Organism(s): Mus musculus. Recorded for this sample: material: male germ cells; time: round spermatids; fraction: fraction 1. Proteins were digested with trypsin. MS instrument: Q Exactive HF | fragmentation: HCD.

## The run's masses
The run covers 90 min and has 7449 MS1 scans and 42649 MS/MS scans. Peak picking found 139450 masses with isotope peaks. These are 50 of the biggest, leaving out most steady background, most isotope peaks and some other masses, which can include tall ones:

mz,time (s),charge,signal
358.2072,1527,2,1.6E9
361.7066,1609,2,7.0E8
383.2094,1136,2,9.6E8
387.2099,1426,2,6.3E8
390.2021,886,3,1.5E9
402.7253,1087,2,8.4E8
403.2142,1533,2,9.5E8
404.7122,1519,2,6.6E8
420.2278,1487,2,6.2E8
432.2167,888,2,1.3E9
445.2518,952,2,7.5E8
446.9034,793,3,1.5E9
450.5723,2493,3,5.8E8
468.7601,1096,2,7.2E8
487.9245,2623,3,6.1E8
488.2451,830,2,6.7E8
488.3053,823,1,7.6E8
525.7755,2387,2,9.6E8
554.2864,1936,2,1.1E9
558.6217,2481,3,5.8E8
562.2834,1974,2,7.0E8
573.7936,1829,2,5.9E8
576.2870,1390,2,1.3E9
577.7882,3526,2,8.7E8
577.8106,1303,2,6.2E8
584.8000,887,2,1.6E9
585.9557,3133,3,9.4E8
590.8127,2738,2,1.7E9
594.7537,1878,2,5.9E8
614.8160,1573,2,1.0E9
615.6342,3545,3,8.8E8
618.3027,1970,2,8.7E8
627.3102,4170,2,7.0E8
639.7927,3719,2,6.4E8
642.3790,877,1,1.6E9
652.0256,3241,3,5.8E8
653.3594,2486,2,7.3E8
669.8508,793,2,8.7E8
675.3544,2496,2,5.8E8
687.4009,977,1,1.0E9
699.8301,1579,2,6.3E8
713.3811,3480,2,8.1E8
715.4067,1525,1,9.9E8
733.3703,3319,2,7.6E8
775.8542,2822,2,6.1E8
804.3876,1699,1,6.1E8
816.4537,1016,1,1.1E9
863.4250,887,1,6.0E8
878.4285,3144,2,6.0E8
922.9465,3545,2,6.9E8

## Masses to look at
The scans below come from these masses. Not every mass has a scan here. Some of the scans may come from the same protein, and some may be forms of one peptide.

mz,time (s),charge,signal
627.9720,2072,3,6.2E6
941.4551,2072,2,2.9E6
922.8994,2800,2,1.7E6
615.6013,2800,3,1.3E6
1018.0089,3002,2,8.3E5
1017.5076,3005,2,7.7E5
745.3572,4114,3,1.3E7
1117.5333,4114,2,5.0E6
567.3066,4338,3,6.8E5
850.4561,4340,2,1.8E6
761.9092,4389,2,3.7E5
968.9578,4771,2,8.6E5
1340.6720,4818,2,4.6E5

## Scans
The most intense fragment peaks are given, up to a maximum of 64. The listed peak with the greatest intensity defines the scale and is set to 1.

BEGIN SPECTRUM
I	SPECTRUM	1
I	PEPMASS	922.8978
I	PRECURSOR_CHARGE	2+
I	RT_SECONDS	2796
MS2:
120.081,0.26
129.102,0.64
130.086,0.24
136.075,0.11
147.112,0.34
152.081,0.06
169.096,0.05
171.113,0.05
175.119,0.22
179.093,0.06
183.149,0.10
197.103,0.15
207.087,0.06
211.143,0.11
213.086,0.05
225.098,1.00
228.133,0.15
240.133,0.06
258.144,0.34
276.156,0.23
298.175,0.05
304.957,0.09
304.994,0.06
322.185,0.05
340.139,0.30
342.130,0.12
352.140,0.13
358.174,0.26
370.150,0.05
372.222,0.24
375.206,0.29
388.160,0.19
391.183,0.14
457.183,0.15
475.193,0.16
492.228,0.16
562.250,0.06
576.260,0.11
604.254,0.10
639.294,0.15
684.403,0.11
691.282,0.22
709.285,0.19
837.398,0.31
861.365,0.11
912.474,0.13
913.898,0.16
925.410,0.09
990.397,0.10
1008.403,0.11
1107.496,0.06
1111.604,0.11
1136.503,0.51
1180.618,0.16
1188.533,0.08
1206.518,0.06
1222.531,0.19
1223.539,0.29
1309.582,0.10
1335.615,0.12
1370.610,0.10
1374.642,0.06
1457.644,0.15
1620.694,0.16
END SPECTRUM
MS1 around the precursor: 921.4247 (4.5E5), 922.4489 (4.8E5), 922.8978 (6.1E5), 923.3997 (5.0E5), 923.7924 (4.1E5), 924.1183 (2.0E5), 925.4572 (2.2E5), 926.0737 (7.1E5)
Matched peaks: 147.11 (y1), 276.16 (y2), 391.18 (y3), 492.23 (y4), 639.29 (y5), 837.40 (y7), 1136.50 (y10), 1223.54 (y11), 1370.61 (y12), 1457.64 (y13), 1620.69 (y14), 225.10 (b2), 388.16 (b3), 475.19 (b4), 709.29 (b6), 1008.40 (b9), 1206.52 (b11), 129.10 (y1-H2O), 130.09 (y1-NH3), 258.14 (y2-H2O), 207.09 (b2-H2O), 370.15 (b3-H2O), 457.18 (b4-H2O), 604.25 (b5-H2O), 691.28 (b6-H2O), 990.40 (b9-H2O), 197.10 (a2), 913.90 (parent-H2O++), 213.09 (int PD), 562.25 (int PTFTD), 120.08 (immonium F), 136.08 (immonium Y)
Possible sequences: {"HSYSFSPDSPTFTDEK": "99%"}
Source protein: Testis expressed gene 16 (Tex16, F6Z198)

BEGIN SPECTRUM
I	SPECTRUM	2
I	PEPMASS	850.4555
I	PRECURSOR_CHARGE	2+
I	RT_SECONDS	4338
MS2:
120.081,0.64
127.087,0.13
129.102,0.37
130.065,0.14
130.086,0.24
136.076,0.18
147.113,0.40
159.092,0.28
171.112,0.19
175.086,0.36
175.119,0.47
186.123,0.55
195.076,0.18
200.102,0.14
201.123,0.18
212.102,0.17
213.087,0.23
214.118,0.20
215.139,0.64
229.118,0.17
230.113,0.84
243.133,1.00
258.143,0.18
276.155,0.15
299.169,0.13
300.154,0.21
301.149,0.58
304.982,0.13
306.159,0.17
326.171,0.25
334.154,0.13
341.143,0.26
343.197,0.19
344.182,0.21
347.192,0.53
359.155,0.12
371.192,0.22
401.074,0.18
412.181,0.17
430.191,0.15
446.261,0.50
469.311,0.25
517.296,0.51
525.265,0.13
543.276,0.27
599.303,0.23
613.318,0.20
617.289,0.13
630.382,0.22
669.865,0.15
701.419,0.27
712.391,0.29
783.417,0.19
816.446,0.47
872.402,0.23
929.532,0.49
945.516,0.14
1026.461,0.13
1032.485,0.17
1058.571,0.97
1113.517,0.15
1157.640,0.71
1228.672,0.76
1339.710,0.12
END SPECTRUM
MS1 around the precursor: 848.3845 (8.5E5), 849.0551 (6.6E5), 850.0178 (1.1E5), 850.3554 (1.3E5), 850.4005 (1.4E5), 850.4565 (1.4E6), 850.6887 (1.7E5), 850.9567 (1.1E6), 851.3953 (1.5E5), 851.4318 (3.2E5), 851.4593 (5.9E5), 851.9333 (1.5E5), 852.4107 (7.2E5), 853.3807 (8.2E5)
Matched peaks: 147.11 (y1), 276.16 (y2), 347.19 (y3), 446.26 (y4), 517.30 (y5), 630.38 (y6), 701.42 (y7), 816.45 (y8), 929.53 (y9), 1058.57 (y10), 1157.64 (y11), 1228.67 (y12), 243.13 (b2), 344.18 (b3), 543.28 (b5), 129.10 (y1-H2O), 130.09 (y1-NH3), 258.14 (y2-H2O), 1339.71 (y13-NH3), 669.87 (y13-H2O++), 326.17 (b3-H2O), 525.27 (b5-H2O), 215.14 (a2), 171.11 (int AV), 200.10 (int QA), 201.12 (int VE-CO), 212.10 (int TQ-H2O), 229.12 (int VE), 230.11 (int TQ), 299.17 (int QAV), 300.15 (int AVE), 301.15 (int TQA), 341.14 (int ETQ-H2O), 359.16 (int ETQ), 371.19 (int DALA), 430.19 (int ETQA)
Possible sequences: {"LETQAVELDALAVAEK": "99%"}
Source protein: Coiled-coil alpha-helical rod protein 1 (Cchcr1, Q8K2I2)

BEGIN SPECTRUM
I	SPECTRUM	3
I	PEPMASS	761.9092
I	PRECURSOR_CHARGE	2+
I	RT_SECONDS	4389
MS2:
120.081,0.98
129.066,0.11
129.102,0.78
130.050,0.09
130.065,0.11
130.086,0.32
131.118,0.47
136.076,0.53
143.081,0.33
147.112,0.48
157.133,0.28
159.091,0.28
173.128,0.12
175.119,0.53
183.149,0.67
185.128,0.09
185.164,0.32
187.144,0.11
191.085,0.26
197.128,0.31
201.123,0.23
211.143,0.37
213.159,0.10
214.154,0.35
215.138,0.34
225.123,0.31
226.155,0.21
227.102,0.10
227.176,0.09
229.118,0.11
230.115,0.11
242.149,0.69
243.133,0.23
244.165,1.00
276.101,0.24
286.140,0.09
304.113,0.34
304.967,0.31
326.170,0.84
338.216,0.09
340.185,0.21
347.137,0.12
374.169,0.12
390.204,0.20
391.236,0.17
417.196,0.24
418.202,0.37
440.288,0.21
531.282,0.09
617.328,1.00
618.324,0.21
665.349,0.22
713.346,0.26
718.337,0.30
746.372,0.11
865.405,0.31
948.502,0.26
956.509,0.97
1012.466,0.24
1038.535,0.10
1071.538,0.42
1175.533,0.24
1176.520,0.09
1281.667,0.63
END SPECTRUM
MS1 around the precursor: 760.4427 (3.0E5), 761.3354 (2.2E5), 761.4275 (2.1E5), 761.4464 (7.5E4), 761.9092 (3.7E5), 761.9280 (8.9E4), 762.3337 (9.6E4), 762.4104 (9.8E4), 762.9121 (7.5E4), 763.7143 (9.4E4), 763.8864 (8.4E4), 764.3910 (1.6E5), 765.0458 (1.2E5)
Matched peaks: 147.11 (y1), 244.17 (y2), 391.24 (y3), 617.33 (y5), 746.37 (y6), 956.51 (y8), 1071.54 (y9), 1281.67 (y11), 242.15 (b2), 129.10 (y1-H2O), 130.09 (y1-NH3), 226.16 (y2-H2O), 225.12 (b2-NH3), 214.15 (a2), 326.17 (int PLD), 340.19 (int PLE), 374.17 (int PEF), 665.35 (int PLDPLE), 713.35 (int PLEPEF), 120.08 (immonium F)
Possible sequences: {"IQPLDPLEPEFPK": "99%"}
Source protein: Coiled-coil alpha-helical rod protein 1 (Cchcr1, Q8K2I2)

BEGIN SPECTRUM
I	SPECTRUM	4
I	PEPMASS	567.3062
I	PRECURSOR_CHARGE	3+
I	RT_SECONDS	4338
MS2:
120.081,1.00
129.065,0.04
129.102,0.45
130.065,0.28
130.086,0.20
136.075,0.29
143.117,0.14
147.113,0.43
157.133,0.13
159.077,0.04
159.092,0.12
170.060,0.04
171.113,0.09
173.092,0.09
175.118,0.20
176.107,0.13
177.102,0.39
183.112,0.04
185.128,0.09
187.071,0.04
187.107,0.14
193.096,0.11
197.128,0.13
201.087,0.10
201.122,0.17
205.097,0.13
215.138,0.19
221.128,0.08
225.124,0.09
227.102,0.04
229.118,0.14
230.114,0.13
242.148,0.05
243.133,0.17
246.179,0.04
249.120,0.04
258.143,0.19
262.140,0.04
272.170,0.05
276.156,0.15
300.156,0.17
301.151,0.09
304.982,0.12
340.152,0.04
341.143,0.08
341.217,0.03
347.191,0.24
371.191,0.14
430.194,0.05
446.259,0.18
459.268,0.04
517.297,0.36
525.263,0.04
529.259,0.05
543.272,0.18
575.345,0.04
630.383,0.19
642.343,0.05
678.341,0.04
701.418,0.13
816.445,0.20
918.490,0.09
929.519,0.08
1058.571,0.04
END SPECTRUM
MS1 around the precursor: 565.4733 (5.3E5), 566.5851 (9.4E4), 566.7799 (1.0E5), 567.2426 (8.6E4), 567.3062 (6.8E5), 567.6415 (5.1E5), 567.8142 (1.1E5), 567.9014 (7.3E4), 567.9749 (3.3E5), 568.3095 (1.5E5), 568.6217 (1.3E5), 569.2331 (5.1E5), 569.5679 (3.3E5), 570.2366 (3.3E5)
Same neutral mass as scan 2, in a different charge state and at about the same time. Shared peaks include scan 2's y3, y4, y5, y6, y7, y8, y9 and y10.
Matched peaks: 147.11 (y1), 276.16 (y2), 347.19 (y3), 446.26 (y4), 517.30 (y5), 630.38 (y6), 701.42 (y7), 816.45 (y8), 929.52 (y9), 1058.57 (y10), 243.13 (b2), 543.27 (b5), 642.34 (b6), 129.10 (y1-H2O), 130.09 (y1-NH3), 258.14 (y2-H2O), 225.12 (b2-H2O), 525.26 (b5-H2O), 215.14 (a2), 242.15 (int AVA), 300.16 (int AVE), 301.15 (int TQA), 371.19 (int DALA), 430.19 (int ETQA)
Possible sequences: {"LETQAVELDALAVAEK": "98%"}
Source protein: Coiled-coil alpha-helical rod protein 1 (Cchcr1, Q8K2I2)

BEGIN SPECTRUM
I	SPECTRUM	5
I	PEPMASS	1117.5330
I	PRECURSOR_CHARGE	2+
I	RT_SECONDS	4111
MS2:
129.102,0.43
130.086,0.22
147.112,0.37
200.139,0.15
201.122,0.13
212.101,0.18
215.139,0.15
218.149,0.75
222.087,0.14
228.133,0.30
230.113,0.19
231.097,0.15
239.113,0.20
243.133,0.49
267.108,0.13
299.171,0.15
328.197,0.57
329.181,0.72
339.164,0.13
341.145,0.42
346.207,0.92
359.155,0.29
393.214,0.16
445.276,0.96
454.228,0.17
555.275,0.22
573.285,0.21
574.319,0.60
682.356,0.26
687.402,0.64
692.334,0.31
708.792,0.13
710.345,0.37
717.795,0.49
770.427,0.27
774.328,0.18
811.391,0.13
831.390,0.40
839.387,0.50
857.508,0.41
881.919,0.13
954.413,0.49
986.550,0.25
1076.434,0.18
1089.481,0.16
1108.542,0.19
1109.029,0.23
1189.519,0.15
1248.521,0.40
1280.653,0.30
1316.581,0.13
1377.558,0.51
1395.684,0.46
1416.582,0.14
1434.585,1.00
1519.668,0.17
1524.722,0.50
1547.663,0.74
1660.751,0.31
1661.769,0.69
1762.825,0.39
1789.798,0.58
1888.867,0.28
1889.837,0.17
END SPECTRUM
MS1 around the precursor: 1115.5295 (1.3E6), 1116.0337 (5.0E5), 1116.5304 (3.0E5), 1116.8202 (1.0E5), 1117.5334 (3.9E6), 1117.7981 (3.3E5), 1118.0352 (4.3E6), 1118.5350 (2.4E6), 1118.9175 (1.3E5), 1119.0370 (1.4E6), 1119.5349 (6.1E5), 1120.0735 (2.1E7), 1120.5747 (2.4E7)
Matched peaks: 147.11 (y1), 218.15 (y2), 346.21 (y3), 445.28 (y4), 574.32 (y5), 687.40 (y6), 857.51 (y8), 986.55 (y9), 1280.65 (y11), 1395.68 (y12), 1524.72 (y13), 1661.77 (y14), 831.39 (y14++), 1762.83 (y15), 881.92 (y15++), 230.11 (b3), 359.16 (b4), 573.29 (b6), 710.35 (b7), 839.39 (b8), 954.41 (b9), 1248.52 (b11), 1377.56 (b12), 1434.59 (b13), 717.80 (b13++), 1547.66 (b14), 774.33 (b14++), 1660.75 (b15), 1789.80 (b16), 1888.87 (b17), 129.10 (y1-H2O), 130.09 (y1-NH3), 200.14 (y2-H2O), 201.12 (y2-NH3), 328.20 (y3-H2O), 329.18 (y3-NH3), 212.10 (b3-H2O), 341.15 (b4-H2O), 454.23 (b5-H2O), 555.28 (b6-H2O), 692.33 (b7-H2O), 1416.58 (b13-H2O), 708.79 (b13-H2O++), 811.39 (a8), 1519.67 (a14), 1109.03 (parent-NH3++), 215.14 (int LT), 228.13 (int VQ), 231.10 (int TE), 239.11 (int TH), 243.13 (int EL), 267.11 (int HE), 299.17 (int VQA)
Possible sequences: {"GATELTHEDYMEGILEVQAK": "99%"}
Source protein: 26S proteasome regulatory subunit 6A (Psmc3, O88685)

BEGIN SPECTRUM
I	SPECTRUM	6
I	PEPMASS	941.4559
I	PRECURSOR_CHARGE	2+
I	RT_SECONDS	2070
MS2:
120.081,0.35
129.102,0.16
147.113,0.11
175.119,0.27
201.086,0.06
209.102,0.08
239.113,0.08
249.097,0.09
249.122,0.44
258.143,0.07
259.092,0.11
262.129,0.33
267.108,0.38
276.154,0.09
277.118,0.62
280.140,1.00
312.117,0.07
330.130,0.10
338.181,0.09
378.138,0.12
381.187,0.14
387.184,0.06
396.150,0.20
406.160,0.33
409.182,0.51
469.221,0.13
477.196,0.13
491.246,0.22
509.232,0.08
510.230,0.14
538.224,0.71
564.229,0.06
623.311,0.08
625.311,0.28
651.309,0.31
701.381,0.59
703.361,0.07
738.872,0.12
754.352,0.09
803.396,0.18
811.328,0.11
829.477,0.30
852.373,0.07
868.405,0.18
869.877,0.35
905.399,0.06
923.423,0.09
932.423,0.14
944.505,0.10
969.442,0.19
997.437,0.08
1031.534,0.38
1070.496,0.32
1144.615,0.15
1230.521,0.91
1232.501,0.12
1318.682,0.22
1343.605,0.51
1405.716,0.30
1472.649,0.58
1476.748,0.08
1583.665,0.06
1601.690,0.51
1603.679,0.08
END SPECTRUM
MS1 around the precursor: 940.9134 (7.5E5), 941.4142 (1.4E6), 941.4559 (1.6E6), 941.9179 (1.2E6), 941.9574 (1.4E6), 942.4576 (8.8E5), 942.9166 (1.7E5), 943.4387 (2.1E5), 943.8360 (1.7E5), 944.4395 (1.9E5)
Matched peaks: 147.11 (y1), 276.15 (y2), 491.25 (y4), 701.38 (y6), 829.48 (y7), 944.51 (y8), 1031.53 (y9), 1144.62 (y10), 1318.68 (y12), 1405.72 (y13), 703.36 (y13++), 1476.75 (y14), 738.87 (y14++), 803.40 (y15++), 277.12 (b2), 406.16 (b3), 477.20 (b4), 564.23 (b5), 868.41 (b16++), 129.10 (y1-H2O), 258.14 (y2-H2O), 387.18 (y3-NH3), 249.12 (a2), 312.12 (int EEA-H2O), 330.13 (int EEA), 120.08 (immonium F)
Possible sequences: {"FEEASSSLSDKPLSQEK": "99%"}
Source protein: Testis expressed gene 16 (Tex16, F6Z198)

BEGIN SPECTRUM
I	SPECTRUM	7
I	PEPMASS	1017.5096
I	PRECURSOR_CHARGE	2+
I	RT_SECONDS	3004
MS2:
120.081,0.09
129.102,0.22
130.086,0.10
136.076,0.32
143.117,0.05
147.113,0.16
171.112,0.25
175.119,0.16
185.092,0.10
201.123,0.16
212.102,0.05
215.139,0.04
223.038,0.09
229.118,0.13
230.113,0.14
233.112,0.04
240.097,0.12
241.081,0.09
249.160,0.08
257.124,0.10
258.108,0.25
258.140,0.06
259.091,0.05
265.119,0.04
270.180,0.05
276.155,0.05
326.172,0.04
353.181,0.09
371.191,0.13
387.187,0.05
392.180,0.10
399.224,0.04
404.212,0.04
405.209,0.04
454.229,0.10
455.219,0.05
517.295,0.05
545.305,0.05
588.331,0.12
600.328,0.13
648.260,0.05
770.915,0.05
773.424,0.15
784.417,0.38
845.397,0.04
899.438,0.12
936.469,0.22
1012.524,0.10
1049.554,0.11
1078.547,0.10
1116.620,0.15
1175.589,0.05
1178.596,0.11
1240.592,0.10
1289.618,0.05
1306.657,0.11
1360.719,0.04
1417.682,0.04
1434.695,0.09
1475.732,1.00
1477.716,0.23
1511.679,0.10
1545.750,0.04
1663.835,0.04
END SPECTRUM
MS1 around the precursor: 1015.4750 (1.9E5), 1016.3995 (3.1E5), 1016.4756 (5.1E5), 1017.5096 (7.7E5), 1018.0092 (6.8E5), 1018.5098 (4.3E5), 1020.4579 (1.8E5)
Matched peaks: 147.11 (y1), 276.16 (y2), 404.21 (y3), 517.30 (y4), 588.33 (y5), 773.42 (y7), 936.47 (y8), 1049.55 (y9), 1178.60 (y10), 1306.66 (y11), 1434.70 (y12), 1663.84 (y14), 258.11 (b2), 371.19 (b3), 129.10 (y1-H2O), 130.09 (y1-NH3), 258.14 (y2-H2O), 387.19 (y3-NH3), 1289.62 (y11-NH3), 1417.68 (y12-NH3), 1545.75 (y13-NH3), 240.10 (b2-H2O), 241.08 (b2-NH3), 353.18 (b3-H2O), 454.23 (b4-H2O), 230.11 (a2), 257.12 (int GQA), 136.08 (immonium Y)
Possible sequences: {"QELTQQQEIYGQALQEK": "99%"}
Source protein: Coiled-coil alpha-helical rod protein 1 (Cchcr1, Q8K2I2)

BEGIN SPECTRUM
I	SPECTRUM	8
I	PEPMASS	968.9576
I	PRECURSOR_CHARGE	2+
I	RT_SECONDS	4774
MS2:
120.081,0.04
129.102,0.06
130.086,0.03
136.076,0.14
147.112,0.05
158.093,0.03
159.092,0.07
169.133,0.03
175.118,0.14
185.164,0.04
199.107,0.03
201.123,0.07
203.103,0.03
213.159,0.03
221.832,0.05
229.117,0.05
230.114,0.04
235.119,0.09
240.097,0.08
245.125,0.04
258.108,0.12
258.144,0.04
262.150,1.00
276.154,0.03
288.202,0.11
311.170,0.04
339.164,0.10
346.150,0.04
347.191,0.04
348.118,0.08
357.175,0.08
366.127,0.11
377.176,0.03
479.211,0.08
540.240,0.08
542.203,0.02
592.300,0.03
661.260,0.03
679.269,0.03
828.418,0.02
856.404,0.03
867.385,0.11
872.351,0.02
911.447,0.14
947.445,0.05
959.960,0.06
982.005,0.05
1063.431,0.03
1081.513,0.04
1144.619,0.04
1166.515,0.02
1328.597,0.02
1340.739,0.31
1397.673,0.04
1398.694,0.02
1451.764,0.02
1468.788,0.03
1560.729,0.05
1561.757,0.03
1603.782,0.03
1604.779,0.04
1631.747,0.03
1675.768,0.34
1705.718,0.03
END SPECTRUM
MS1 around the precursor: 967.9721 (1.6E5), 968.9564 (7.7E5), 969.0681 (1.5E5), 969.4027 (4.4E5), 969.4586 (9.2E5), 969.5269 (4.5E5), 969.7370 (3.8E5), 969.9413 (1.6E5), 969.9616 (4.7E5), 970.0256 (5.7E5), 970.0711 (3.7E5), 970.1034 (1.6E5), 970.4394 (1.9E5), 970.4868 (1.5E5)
Matched peaks: none made
Possible sequences: no peptide assigned

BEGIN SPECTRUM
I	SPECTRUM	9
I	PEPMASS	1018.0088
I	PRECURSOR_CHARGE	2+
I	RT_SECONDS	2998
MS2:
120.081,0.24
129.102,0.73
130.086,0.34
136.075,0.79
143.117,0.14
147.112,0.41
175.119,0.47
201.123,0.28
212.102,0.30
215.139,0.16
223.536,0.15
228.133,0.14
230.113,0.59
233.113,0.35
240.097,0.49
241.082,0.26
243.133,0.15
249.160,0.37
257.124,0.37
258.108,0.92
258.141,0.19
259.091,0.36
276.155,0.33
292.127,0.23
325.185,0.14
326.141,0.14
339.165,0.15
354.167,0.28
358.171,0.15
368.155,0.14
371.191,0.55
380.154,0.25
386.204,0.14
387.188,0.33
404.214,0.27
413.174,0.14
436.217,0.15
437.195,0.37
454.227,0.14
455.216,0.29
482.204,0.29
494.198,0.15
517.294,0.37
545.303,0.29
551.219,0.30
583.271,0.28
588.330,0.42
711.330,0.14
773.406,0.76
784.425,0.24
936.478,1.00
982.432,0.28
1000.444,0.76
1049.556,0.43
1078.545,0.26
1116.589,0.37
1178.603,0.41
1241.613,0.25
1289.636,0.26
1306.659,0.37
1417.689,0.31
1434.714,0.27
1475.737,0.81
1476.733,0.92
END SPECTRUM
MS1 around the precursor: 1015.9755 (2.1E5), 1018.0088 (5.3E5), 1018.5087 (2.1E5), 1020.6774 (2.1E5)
Matched peaks: 147.11 (y1), 276.16 (y2), 404.21 (y3), 517.29 (y4), 588.33 (y5), 773.41 (y7), 936.48 (y8), 1049.56 (y9), 1178.60 (y10), 1306.66 (y11), 1434.71 (y12), 258.11 (b2), 371.19 (b3), 129.10 (y1-H2O), 130.09 (y1-NH3), 258.14 (y2-H2O), 386.20 (y3-H2O), 387.19 (y3-NH3), 1289.64 (y11-NH3), 1417.69 (y12-NH3), 240.10 (b2-H2O), 241.08 (b2-NH3), 354.17 (b3-NH3), 454.23 (b4-H2O), 455.22 (b4-NH3), 583.27 (b5-NH3), 711.33 (b6-NH3), 230.11 (a2), 215.14 (int LT), 243.13 (int EL), 257.12 (int QQ), 358.17 (int TQQ), 136.08 (immonium Y)
Possible sequences: {"QELTQQQEIYGQALQEK selected as M+1": "99%"}
Source protein: Coiled-coil alpha-helical rod protein 1 (Cchcr1, Q8K2I2)

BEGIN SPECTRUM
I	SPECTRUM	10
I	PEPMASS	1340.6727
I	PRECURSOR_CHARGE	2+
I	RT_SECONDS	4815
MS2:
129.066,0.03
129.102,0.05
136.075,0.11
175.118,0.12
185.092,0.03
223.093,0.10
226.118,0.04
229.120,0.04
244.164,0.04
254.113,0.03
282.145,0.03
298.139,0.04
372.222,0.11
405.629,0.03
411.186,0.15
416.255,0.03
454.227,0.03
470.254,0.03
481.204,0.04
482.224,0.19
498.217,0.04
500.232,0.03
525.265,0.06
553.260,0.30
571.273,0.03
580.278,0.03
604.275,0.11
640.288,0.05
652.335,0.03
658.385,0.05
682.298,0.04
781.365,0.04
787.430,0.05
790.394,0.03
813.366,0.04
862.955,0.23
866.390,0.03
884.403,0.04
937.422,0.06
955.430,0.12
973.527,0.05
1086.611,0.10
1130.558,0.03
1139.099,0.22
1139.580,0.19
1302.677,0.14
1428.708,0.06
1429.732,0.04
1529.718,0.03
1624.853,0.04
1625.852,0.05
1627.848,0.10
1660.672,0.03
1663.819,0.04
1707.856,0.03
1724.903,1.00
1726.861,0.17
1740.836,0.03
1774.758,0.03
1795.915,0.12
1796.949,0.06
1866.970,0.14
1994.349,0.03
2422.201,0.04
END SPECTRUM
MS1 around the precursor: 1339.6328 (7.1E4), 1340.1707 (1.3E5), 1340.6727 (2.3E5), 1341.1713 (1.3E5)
Matched peaks: 175.12 (y1), 416.26 (y3), 658.39 (y5), 787.43 (y6), 973.53 (y8), 1086.61 (y9), 1302.68 (y11), 1627.85 (y14), 1724.90 (y15), 862.96 (y15++), 1795.92 (y16), 1866.97 (y17), 229.12 (b2), 500.23 (b5), 813.37 (b8), 884.40 (b9), 955.43 (b10), 1707.86 (y15-NH3), 1130.56 (y21-NH3++), 298.14 (b3-H2O), 482.22 (b5-H2O), 866.39 (b9-H2O), 937.42 (b10-H2O), 185.09 (int SP), 282.15 (int SPP), 411.19 (int PPSE), 553.26 (int PPSEAA)
Possible sequences: {"VESSPPSEAAPPLDTDLSVELEQLR selected as M+1": "99%"}
Source protein: Coiled-coil alpha-helical rod protein 1 (Cchcr1, Q8K2I2)

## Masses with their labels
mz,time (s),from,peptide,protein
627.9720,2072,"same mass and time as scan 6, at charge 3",FEEASSSLSDKPLSQEK,Tex16
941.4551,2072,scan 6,FEEASSSLSDKPLSQEK,Tex16
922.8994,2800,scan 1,HSYSFSPDSPTFTDEK,Tex16
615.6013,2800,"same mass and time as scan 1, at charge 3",HSYSFSPDSPTFTDEK,Tex16
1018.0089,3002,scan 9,QELTQQQEIYGQALQEK selected as M+1,Cchcr1
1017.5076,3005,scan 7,QELTQQQEIYGQALQEK,Cchcr1
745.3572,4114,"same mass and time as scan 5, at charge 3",GATELTHEDYMEGILEVQAK,Psmc3
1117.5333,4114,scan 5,GATELTHEDYMEGILEVQAK,Psmc3
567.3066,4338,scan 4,LETQAVELDALAVAEK,Cchcr1
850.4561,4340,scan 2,LETQAVELDALAVAEK,Cchcr1
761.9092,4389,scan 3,IQPLDPLEPEFPK,Cchcr1
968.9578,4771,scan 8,unassigned,-
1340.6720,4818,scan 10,VESSPPSEAAPPLDTDLSVELEQLR selected as M+1,Cchcr1

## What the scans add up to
- Scans 1 and 6: 2 peptides of Testis expressed gene 16 (Tex16, F6Z198). These scans cover residues 626-642 and 647-662 of its 1435 residues.
- Scans 2, 3, 4, 7, 9 and 10: 4 peptides of Coiled-coil alpha-helical rod protein 1 (Cchcr1, Q8K2I2). These scans cover residues 122-137, 316-328, 489-513 and 592-608 of its 770 residues.